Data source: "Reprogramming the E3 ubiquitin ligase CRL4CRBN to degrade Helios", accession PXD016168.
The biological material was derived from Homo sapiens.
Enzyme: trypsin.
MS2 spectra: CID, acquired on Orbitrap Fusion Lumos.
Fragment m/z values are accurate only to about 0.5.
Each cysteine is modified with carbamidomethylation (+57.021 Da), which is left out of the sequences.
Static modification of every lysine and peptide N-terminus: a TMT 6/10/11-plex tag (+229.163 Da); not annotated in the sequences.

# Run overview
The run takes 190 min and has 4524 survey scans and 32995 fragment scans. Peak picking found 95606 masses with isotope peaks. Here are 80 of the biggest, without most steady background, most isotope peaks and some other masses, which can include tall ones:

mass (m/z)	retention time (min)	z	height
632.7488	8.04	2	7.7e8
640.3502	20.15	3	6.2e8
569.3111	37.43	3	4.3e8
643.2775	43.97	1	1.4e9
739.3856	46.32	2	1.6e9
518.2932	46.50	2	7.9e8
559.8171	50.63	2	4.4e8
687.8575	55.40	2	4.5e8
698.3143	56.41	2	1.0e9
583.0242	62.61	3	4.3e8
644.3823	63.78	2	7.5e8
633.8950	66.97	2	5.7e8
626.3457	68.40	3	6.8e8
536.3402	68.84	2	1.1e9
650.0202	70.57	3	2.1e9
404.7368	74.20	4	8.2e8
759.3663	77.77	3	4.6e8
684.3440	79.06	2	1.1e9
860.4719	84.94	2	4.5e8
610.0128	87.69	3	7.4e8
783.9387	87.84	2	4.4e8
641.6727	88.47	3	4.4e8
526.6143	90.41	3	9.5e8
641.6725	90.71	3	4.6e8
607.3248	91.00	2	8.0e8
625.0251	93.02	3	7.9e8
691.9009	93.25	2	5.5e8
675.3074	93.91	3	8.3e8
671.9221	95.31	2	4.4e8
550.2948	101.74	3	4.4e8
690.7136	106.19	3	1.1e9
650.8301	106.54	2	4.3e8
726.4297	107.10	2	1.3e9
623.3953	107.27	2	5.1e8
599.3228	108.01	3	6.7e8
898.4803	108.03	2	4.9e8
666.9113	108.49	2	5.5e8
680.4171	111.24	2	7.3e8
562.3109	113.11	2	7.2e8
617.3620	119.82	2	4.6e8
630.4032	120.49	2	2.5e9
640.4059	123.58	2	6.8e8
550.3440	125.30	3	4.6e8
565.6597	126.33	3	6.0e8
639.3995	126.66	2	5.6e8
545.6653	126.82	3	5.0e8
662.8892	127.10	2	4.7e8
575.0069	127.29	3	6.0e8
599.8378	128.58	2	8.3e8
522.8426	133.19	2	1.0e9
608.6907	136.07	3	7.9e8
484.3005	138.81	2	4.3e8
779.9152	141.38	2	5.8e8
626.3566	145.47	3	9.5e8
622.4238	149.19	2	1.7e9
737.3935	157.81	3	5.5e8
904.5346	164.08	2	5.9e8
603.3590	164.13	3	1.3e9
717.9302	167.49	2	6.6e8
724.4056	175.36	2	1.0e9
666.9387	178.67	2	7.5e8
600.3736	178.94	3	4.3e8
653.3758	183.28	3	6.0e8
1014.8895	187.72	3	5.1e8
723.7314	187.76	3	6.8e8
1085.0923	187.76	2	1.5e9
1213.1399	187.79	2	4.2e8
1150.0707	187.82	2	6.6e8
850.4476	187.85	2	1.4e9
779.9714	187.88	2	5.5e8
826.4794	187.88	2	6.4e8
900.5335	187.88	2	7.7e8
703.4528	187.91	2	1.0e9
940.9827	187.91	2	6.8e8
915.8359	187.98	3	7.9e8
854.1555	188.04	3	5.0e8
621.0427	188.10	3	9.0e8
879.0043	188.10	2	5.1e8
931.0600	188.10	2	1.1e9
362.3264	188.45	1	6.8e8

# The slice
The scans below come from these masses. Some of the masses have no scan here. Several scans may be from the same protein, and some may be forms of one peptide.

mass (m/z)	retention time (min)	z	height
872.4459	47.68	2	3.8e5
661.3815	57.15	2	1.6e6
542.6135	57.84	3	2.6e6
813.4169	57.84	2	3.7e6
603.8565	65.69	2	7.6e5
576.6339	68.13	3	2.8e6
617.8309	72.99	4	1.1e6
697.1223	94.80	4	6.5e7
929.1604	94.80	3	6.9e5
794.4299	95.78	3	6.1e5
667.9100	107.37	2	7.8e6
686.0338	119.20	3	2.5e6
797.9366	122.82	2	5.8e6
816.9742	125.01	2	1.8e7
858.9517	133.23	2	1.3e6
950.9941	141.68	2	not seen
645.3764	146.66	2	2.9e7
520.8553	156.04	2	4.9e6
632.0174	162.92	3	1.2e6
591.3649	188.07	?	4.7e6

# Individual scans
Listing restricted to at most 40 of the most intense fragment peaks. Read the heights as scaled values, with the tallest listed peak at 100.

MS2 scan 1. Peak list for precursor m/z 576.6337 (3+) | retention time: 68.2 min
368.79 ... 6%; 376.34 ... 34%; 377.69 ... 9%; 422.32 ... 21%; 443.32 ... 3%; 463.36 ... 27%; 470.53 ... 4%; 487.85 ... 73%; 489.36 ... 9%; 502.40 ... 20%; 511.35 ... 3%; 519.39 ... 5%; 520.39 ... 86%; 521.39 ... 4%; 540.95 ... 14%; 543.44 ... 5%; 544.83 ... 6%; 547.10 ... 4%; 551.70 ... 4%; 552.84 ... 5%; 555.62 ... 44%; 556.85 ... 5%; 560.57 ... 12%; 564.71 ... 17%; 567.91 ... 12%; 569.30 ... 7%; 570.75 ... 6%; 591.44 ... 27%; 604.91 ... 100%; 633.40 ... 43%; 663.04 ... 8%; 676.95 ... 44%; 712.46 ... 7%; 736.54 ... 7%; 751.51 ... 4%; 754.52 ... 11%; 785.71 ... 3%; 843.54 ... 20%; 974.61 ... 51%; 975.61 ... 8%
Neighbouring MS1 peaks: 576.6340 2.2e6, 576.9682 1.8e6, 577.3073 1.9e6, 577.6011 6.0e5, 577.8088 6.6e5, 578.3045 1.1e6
Candidate: PEQQMMYAGSK [99%]
From: Glia maturation factor beta (GMFB, P60983) (or a close relative)
Assignments: 376.34 (y1+), 463.36 (y2+), 520.39 (y3+), 591.44 (y4+), 754.52 (y5+), 377.69 (y5++), 443.32 (y6++), 712.46 (b4+), 843.54 (b5+), 422.32 (b5++), 974.61 (b6+), 487.85 (b6++), 569.30 (b7++), 604.91 (b8++), 633.40 (b9++), 676.95 (b10++), 502.40 (y3-H2O+), 368.79 (y5-H2O++), 560.57 (b7-H2O++), 521.39 (y3+ isotope), 975.61 (b6+ isotope)

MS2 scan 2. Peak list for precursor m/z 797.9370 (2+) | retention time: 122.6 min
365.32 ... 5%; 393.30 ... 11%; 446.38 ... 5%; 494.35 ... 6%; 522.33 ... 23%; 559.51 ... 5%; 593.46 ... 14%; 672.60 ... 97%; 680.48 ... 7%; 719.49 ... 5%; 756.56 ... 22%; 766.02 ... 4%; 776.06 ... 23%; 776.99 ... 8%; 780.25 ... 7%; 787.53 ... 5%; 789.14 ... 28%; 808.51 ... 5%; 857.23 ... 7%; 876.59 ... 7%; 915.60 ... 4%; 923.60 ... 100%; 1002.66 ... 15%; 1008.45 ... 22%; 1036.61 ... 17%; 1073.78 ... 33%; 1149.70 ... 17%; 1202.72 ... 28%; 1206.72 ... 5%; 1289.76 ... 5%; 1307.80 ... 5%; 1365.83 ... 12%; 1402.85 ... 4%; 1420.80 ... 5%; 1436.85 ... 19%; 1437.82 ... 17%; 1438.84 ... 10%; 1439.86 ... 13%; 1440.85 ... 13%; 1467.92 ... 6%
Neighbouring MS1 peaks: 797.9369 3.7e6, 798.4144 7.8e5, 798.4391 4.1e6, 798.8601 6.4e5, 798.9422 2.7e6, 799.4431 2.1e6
Candidate: YEASQDLLGTLR [99%]
From: Rootletin (CROCC, Q5TZA2) (or a close relative)
Assignments: 446.38 (y4+), 559.51 (y5+), 672.60 (y6+), 787.53 (y7+), 915.60 (y8+), 1002.66 (y9+), 1073.78 (y10+), 1202.72 (y11+), 393.30 (b1+), 522.33 (b2+), 593.46 (b3+), 680.48 (b4+), 808.51 (b5+), 923.60 (b6+), 1036.61 (b7+), 1149.70 (b8+), 1206.72 (b9+), 1307.80 (b10+), 1420.80 (b11+), 1289.76 (b10-H2O+), 1402.85 (b11-H2O+), 365.32 (a1+), 494.35 (a2+), 789.14 (precursor-H2O++)

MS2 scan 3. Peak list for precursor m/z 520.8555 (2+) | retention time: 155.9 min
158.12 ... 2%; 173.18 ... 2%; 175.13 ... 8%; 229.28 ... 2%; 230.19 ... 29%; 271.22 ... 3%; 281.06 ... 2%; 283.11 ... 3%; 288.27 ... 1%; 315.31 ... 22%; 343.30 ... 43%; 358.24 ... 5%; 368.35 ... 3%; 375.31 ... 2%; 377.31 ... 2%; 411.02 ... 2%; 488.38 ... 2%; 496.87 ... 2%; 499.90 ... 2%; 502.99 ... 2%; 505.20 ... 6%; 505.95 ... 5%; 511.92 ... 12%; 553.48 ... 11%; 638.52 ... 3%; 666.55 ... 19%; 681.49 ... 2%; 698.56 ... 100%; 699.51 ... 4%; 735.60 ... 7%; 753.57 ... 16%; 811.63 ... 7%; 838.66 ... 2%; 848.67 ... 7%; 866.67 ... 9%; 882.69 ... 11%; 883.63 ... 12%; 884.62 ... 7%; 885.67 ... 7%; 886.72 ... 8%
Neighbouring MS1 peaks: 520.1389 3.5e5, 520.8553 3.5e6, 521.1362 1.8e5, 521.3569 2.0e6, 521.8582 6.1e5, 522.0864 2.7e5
Candidate: LPLISLR [85%]; else IPLLSIR [5%]; else LPLLSLR [5%]
From: Intermembrane lipid transfer protein VPS13A (VPS13A, Q96RL7) (or a close relative)
Assignments for the first candidate: 175.13 (y1+), 288.27 (y2+), 375.31 (y3+), 488.38 (y4+), 698.56 (y6+), 343.30 (b1+), 553.48 (b3+), 666.55 (b4+), 753.57 (b5+), 866.67 (b6+), 158.12 (y1-NH3+), 271.22 (y2-NH3+), 358.24 (y3-NH3+), 681.49 (y6-NH3+), 735.60 (b5-H2O+), 848.67 (b6-H2O+), 315.31 (a1+), 638.52 (a4+), 511.92 (precursor-H2O++), 699.51 (y6+ isotope)

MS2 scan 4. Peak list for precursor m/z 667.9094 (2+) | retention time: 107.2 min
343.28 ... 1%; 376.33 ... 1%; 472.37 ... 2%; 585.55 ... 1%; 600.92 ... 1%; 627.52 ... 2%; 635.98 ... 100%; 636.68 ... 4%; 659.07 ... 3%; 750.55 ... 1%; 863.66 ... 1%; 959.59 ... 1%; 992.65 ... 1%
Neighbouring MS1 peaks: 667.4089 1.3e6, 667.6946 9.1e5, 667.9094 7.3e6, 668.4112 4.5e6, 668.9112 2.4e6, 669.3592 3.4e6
Candidate: LEINM[+15.9949]LK [90%]
From: Mitogen-activated protein kinase kinase kinase kinase 4 (MAP4K4, O95819)
Assignments: 376.33 (y1+), 636.68 (y3+), 343.28 (b1+), 959.59 (b6+), 659.07 (precursor-H2O++)

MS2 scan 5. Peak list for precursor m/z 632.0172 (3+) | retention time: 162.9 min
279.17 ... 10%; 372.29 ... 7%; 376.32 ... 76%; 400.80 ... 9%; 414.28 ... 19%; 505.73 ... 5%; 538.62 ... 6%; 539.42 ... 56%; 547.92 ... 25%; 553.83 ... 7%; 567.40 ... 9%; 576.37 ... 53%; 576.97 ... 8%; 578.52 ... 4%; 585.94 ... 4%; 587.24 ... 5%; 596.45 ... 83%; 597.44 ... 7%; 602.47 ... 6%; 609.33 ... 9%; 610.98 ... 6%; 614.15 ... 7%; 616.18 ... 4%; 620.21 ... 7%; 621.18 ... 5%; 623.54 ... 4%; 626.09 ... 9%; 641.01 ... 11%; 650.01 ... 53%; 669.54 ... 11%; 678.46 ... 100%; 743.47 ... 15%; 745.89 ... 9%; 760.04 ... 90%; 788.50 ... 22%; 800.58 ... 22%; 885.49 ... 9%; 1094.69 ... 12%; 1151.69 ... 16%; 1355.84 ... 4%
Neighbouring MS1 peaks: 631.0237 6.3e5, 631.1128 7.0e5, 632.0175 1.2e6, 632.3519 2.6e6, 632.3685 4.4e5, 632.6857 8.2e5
Candidate: no reliable match

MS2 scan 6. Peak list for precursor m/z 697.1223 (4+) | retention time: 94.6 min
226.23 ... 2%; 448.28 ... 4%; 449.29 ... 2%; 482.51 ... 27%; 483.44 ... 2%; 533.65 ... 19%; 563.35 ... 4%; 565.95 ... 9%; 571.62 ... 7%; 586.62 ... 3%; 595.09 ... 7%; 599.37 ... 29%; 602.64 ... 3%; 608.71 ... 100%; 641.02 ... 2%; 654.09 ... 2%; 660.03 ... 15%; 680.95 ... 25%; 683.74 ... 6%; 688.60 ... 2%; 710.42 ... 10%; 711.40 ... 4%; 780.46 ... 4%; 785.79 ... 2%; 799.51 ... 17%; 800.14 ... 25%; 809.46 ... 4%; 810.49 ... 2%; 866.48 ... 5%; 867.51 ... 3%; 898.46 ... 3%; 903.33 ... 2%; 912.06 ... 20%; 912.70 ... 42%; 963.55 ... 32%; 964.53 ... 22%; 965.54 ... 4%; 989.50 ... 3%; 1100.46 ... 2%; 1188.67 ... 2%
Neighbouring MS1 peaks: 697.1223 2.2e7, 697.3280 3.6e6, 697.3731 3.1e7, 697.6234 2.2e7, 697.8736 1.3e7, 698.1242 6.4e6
Candidate: KPCNRPSGLEPQPGVFDCLR [90%]
From: Tyrosine-protein kinase ZAP-70 (ZAP70, P43403)
Assignments: 448.28 (y3+), 563.35 (y4+), 710.42 (y5+), 809.46 (y6+), 866.48 (y7+), 963.55 (y8+), 482.51 (y8++), 1188.67 (y10+), 595.09 (y10++), 799.51 (b10++), 533.65 (b10+++), 565.95 (b11+++), 912.06 (b12++), 608.71 (b12+++), 780.46 (b17+++), 449.29 (y3+ isotope), 711.40 (y5+ isotope), 810.49 (y6+ isotope), 867.51 (y7+ isotope), 964.53 (y8+ isotope)

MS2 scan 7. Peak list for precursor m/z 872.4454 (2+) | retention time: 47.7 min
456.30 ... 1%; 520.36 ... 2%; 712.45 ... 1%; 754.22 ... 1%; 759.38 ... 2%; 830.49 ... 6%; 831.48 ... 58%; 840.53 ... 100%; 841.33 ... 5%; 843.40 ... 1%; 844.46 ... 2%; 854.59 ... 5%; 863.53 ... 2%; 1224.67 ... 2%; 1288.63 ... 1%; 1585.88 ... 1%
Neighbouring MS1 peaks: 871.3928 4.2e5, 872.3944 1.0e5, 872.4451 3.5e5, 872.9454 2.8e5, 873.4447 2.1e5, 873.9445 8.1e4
Relative to scan 1, this peptide measures about 16.00 Da heavier. Recurring here: that scan's b4+, b5+ and y3+.
Candidate: PEQQMM[+15.9949]YAGSK [85%]; else PEQQM[+15.9949]MYAGSK [5%]
From: Glia maturation factor beta (GMFB, P60983) (or a close relative)
Assignments for the first candidate: 520.36 (y3+), 1288.63 (y9+), 456.30 (b2+), 712.45 (b4+), 843.40 (b5+), 1224.67 (b8+), 863.53 (precursor-H2O++)

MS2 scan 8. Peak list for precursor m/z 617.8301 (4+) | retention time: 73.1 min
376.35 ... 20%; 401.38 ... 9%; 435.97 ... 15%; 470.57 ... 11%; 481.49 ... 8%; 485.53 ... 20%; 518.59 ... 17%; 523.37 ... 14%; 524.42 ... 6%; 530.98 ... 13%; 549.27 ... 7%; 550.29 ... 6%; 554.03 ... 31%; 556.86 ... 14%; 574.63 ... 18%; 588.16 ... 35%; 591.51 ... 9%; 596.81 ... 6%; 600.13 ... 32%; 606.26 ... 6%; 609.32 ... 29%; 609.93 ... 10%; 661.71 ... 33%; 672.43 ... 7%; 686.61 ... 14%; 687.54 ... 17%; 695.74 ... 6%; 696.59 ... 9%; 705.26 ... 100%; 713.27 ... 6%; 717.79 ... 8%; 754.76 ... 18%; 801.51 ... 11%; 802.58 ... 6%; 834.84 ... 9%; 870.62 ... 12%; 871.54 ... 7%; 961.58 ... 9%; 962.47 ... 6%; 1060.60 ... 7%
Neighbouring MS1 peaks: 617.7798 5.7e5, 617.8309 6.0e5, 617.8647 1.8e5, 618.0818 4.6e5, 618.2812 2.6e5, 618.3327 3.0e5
Candidate: VTELECVSSQANAVHTHK [90%]
From: Homer protein homolog 1 (HOMER1, Q86YM7)
Assignments: 376.35 (y1+), 518.59 (y7++), 554.03 (y8++), 661.71 (y10++), 705.26 (y11++), 470.57 (y11+++), 754.76 (y12++), 834.84 (y13++), 556.86 (y13+++), 600.13 (y14+++), 672.43 (b4+), 801.51 (b5+), 961.58 (b6+), 1060.60 (b7+), 530.98 (b7++), 717.79 (b11++), 802.58 (b5+ isotope), 962.47 (b6+ isotope)

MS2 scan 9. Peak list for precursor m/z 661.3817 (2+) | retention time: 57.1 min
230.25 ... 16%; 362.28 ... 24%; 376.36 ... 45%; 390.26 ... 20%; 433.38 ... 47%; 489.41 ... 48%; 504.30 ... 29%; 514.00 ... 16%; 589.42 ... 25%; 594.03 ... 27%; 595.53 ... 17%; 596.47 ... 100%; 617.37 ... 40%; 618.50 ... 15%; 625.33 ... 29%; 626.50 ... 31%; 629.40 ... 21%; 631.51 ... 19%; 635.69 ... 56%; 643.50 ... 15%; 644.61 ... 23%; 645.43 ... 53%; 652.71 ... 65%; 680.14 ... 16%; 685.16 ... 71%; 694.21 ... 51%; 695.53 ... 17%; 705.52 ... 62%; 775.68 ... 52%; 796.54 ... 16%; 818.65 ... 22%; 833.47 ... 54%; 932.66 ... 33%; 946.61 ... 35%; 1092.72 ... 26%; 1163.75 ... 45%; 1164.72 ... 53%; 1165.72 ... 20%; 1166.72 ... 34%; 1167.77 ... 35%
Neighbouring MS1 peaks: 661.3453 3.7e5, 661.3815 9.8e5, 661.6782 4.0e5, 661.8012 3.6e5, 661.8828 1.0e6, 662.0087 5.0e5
Candidate: CNISEIK [99%]
From: Intermembrane lipid transfer protein VPS13A (VPS13A, Q96RL7)
Assignments: 376.36 (y1+), 489.41 (y2+), 618.50 (y3+), 705.52 (y4+), 818.65 (y5+), 932.66 (y6+), 390.26 (b1+), 504.30 (b2+), 617.37 (b3+), 833.47 (b5+), 946.61 (b6+), 362.28 (a1+), 589.42 (a3+), 652.71 (precursor-H2O++)

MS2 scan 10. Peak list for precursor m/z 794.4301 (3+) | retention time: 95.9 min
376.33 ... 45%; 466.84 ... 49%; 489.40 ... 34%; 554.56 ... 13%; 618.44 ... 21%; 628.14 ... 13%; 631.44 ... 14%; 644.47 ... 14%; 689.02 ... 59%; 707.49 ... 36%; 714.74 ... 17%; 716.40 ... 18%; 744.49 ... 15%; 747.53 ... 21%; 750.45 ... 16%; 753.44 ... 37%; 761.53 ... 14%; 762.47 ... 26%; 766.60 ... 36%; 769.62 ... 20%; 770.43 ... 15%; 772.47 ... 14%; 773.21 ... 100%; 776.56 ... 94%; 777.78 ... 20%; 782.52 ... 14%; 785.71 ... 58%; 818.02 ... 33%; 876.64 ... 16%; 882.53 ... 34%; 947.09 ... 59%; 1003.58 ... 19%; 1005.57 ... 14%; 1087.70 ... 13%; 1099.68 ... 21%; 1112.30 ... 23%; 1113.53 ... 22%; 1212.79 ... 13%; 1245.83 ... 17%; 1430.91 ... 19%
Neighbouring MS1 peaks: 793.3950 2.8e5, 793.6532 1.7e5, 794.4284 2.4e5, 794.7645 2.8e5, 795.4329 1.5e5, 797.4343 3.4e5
Candidate: KVMDVTEDEEEEIK [99%]
From: Mitogen-activated protein kinase kinase kinase kinase 4 (MAP4K4, O95819) (or a close relative)
Assignments: 376.33 (y1+), 489.40 (y2+), 618.44 (y3+), 747.53 (y4+), 876.64 (y5+), 1005.57 (y6+), 466.84 (b4++), 631.44 (b7++), 689.02 (b8++), 753.44 (b9++), 818.02 (b10++), 882.53 (b11++), 947.09 (b12++), 1003.58 (b13++), 716.40 (y10-H2O++), 744.49 (b9-H2O++)

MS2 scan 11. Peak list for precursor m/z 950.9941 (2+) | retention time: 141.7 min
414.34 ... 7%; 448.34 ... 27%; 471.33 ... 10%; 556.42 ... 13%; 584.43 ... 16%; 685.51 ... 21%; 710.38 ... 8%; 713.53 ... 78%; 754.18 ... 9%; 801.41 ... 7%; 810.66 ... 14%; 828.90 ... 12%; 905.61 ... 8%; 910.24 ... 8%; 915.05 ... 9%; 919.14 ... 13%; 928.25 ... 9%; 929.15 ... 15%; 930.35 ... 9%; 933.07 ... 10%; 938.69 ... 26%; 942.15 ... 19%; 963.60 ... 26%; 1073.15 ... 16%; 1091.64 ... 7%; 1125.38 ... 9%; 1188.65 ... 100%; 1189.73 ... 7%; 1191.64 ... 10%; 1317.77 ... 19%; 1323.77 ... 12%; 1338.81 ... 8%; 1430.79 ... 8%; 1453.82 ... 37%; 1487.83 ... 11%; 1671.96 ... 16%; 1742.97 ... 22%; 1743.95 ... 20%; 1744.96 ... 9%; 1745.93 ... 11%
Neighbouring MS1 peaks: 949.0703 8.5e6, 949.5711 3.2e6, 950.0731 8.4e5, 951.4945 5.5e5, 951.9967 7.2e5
Compared with scan 6, the neutral mass is about 884.49 Da lighter. Shared peaks include scan 6's y3+, y5+, y8+ and y10+.
Candidate: PSGLEPQPGVFDCLR [99%]
From: Tyrosine-protein kinase ZAP-70 (ZAP70, P43403)
Assignments: 448.34 (y3+), 710.38 (y5+), 963.60 (y8+), 1091.64 (y9+), 1188.65 (y10+), 1317.77 (y11+), 1430.79 (y12+), 1487.83 (y13+), 414.34 (b2+), 471.33 (b3+), 584.43 (b4+), 713.53 (b5+), 810.66 (b6+), 938.69 (b7+), 1191.64 (b10+), 1338.81 (b11+), 1453.82 (b12+), 556.42 (a4+), 685.51 (a5+), 942.15 (precursor-H2O++), 1189.73 (y10+ isotope)

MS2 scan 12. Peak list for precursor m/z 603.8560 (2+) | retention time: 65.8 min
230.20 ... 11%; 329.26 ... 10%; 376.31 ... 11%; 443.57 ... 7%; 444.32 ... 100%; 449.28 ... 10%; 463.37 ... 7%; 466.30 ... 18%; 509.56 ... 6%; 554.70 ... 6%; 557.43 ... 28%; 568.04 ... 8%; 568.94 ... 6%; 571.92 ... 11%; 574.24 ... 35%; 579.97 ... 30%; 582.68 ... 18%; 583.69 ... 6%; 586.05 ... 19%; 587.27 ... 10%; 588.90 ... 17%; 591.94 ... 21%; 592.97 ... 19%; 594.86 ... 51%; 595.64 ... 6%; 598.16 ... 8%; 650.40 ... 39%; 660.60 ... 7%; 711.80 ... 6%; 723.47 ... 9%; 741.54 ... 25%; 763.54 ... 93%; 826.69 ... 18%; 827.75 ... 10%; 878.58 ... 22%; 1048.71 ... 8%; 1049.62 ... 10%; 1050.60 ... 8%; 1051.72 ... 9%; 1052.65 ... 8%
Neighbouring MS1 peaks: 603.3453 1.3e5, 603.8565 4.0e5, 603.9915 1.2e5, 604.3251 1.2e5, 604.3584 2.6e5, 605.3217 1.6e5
Candidate: VDIPSPPPR [99%]
From: Kelch domain-containing protein 4 (KLHDC4, Q8TBB5)
Assignments: 466.30 (y4+), 650.40 (y6+), 763.54 (y7+), 878.58 (y8+), 329.26 (b1+), 444.32 (b2+), 557.43 (b3+), 741.54 (b5+), 449.28 (y4-NH3+), 723.47 (b5-H2O+), 594.86 (precursor-H2O++)

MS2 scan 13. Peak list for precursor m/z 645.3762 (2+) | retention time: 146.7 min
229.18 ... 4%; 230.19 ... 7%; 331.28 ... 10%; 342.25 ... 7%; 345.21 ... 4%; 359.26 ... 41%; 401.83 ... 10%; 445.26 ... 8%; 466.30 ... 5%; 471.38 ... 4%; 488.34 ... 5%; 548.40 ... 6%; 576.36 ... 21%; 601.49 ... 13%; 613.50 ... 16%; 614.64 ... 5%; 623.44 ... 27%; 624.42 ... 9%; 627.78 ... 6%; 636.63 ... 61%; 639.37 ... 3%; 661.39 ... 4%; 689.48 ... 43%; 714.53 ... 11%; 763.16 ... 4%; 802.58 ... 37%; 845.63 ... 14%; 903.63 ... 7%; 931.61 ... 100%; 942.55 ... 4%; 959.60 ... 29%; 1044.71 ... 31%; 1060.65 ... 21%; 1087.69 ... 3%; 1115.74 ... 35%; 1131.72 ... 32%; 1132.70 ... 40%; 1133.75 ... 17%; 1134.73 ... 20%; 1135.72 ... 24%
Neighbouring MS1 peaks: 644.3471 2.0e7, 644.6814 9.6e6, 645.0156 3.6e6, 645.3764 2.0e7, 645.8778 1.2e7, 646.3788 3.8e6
Candidate: TNMLLELAR [99%]
From: E3 ubiquitin-protein ligase RNF181 (RNF181, Q9P0P0)
Assignments: 359.26 (y3+), 488.34 (y4+), 601.49 (y5+), 714.53 (y6+), 845.63 (y7+), 959.60 (y8+), 331.28 (b1+), 445.26 (b2+), 576.36 (b3+), 689.48 (b4+), 802.58 (b5+), 931.61 (b6+), 1044.71 (b7+), 1115.74 (b8+), 229.18 (y2-NH3+), 342.25 (y3-NH3+), 942.55 (y8-NH3+), 548.40 (a3+), 661.39 (a4+), 903.63 (a6+), 1087.69 (a8+), 636.63 (precursor-H2O++)

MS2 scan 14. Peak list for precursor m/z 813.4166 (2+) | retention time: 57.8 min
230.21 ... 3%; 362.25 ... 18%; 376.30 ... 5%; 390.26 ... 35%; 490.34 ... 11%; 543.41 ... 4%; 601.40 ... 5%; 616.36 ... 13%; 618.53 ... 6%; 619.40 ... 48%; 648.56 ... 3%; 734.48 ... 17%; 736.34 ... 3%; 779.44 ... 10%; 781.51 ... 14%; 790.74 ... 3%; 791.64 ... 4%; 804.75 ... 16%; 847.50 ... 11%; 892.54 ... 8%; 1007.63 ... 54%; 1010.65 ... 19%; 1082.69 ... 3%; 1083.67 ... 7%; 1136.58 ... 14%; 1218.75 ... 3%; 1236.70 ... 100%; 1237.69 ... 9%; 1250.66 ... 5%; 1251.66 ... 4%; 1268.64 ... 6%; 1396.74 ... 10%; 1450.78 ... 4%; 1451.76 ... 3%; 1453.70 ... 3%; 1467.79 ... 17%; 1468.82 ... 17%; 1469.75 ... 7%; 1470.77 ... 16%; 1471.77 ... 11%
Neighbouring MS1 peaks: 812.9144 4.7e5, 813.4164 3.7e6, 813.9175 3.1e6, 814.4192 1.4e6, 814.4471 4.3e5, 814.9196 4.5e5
Candidate: CPEYLDENK [99%]
From: Intermembrane lipid transfer protein VPS13A (VPS13A, Q96RL7)
Assignments: 376.30 (y1+), 490.34 (y2+), 619.40 (y3+), 734.48 (y4+), 847.50 (y5+), 1010.65 (y6+), 1236.70 (y8+), 390.26 (b1+), 616.36 (b3+), 779.44 (b4+), 892.54 (b5+), 1007.63 (b6+), 1136.58 (b7+), 1250.66 (b8+), 601.40 (y3-H2O+), 1218.75 (y8-H2O+), 362.25 (a1+), 804.75 (precursor-H2O++), 1237.69 (y8+ isotope), 1251.66 (b8+ isotope)

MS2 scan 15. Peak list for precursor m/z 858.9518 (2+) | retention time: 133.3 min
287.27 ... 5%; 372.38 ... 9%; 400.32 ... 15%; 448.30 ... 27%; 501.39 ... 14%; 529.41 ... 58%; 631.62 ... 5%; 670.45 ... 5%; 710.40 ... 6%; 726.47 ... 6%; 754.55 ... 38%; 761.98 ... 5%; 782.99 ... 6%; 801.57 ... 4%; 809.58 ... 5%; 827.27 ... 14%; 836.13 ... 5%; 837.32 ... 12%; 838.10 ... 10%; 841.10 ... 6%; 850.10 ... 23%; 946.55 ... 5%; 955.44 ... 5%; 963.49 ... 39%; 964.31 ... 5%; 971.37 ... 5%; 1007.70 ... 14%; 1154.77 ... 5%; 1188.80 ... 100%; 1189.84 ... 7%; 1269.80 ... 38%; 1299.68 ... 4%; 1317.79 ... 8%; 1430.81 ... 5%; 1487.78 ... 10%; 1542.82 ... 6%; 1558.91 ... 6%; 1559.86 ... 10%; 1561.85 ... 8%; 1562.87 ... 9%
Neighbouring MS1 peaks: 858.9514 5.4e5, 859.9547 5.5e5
Against scan 11, this peptide measures about 184.08 Da lighter. The peaks in common include scan 11's y3+, y5+, y8+, y10+, y11+ and y12+. Moved by the same mass: scan 11's b3+ to 287.27 (b1+ here), b4+ to 400.32 (b2+ here), b5+ to 529.41 (b3+ here), b7+ to 754.55 (b5+ here), b10+ to 1007.70 (b8+ here).
Candidate: GLEPQPGVFDCLR [99%]
From: Tyrosine-protein kinase ZAP-70 (ZAP70, P43403)
Assignments: 448.30 (y3+), 710.40 (y5+), 809.58 (y6+), 963.49 (y8+), 1188.80 (y10+), 1317.79 (y11+), 1430.81 (y12+), 287.27 (b1+), 400.32 (b2+), 529.41 (b3+), 754.55 (b5+), 1007.70 (b8+), 1154.77 (b9+), 1269.80 (b10+), 1542.82 (b12+), 946.55 (y8-NH3+), 1299.68 (y11-H2O+), 372.38 (a2+), 501.39 (a3+), 726.47 (a5+), 850.10 (precursor-H2O++), 964.31 (y8+ isotope), 1189.84 (y10+ isotope)

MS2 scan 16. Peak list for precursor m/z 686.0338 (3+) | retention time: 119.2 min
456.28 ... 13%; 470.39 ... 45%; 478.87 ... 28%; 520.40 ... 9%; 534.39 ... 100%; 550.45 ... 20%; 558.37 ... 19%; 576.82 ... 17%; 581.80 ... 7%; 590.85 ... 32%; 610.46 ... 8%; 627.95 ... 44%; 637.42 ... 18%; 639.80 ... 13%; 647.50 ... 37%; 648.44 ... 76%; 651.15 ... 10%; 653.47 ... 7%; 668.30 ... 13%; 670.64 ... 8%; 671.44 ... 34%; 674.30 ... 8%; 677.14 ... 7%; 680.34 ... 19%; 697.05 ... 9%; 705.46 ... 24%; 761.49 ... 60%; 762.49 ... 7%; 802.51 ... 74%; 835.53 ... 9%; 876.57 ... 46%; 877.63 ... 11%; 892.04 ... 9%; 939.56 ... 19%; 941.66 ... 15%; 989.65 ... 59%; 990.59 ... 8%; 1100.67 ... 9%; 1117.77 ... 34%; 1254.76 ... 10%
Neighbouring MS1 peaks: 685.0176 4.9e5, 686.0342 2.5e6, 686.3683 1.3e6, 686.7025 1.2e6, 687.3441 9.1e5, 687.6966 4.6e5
Candidate: EAQIMHQLDNPYIVR [99%]
From: Tyrosine-protein kinase ZAP-70 (ZAP70, P43403)
Assignments: 550.45 (y4+), 647.50 (y5+), 761.49 (y6+), 876.57 (y7+), 989.65 (y8+), 1117.77 (y9+), 1254.76 (y10+), 627.95 (y10++), 558.37 (b3+), 671.44 (b4+), 802.51 (b5+), 939.56 (b6+), 470.39 (b6++), 534.39 (b7++), 590.85 (b8++), 648.44 (b9++), 705.46 (b10++), 835.53 (b12++), 892.04 (b13++), 941.66 (b14++), 1100.67 (y9-NH3+), 653.47 (b4-H2O+), 581.80 (b8-H2O++), 680.34 (precursor-H2O+++), 762.49 (y6+ isotope), 877.63 (y7+ isotope), 990.59 (y8+ isotope)

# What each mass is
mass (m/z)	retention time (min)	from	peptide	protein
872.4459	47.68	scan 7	PEQQMM[+15.9949]YAGSK (site uncertain)	GMFB (or a close relative)
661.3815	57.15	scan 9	CNISEIK	VPS13A
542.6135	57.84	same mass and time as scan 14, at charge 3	CPEYLDENK	VPS13A
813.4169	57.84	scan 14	CPEYLDENK	VPS13A
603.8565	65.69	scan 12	VDIPSPPPR	KLHDC4
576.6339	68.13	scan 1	PEQQMMYAGSK	GMFB (or a close relative)
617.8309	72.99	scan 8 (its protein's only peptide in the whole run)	VTELECVSSQANAVHTHK	HOMER1 (rests on one peptide)
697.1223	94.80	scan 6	KPCNRPSGLEPQPGVFDCLR	ZAP70
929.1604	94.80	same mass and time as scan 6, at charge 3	KPCNRPSGLEPQPGVFDCLR	ZAP70
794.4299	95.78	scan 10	KVMDVTEDEEEEIK	MAP4K4 (or a close relative)
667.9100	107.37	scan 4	LEINM[+15.9949]LK	MAP4K4
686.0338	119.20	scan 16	EAQIMHQLDNPYIVR	ZAP70
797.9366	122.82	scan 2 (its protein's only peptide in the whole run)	YEASQDLLGTLR	CROCC (or a close relative) (rests on one peptide)
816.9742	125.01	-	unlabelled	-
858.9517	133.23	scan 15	GLEPQPGVFDCLR	ZAP70
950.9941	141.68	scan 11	PSGLEPQPGVFDCLR	ZAP70
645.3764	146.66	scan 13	TNMLLELAR	RNF181
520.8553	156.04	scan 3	LPLISLR	VPS13A (or a close relative)
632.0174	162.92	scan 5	unlabelled	-
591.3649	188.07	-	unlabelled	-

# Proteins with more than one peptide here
- Scans 3, 9 and 14: 3 peptides of Intermembrane lipid transfer protein VPS13A (VPS13A, Q96RL7). These scans cover residues 770-776, 937-945 and 1070-1076 of its 3174 residues. 1 of the peptides could also come from a close relative.
- Scans 4 and 10: 2 peptides of Mitogen-activated protein kinase kinase kinase kinase 4 (MAP4K4, O95819). These scans cover residues 54-74 of its 1239 residues. 1 of the peptides could also come from a close relative.
- Scans 6, 11, 15 and 16: 4 peptides of Tyrosine-protein kinase ZAP-70 (ZAP70, P43403). These scans cover residues 100-119 and 386-400 of its 619 residues.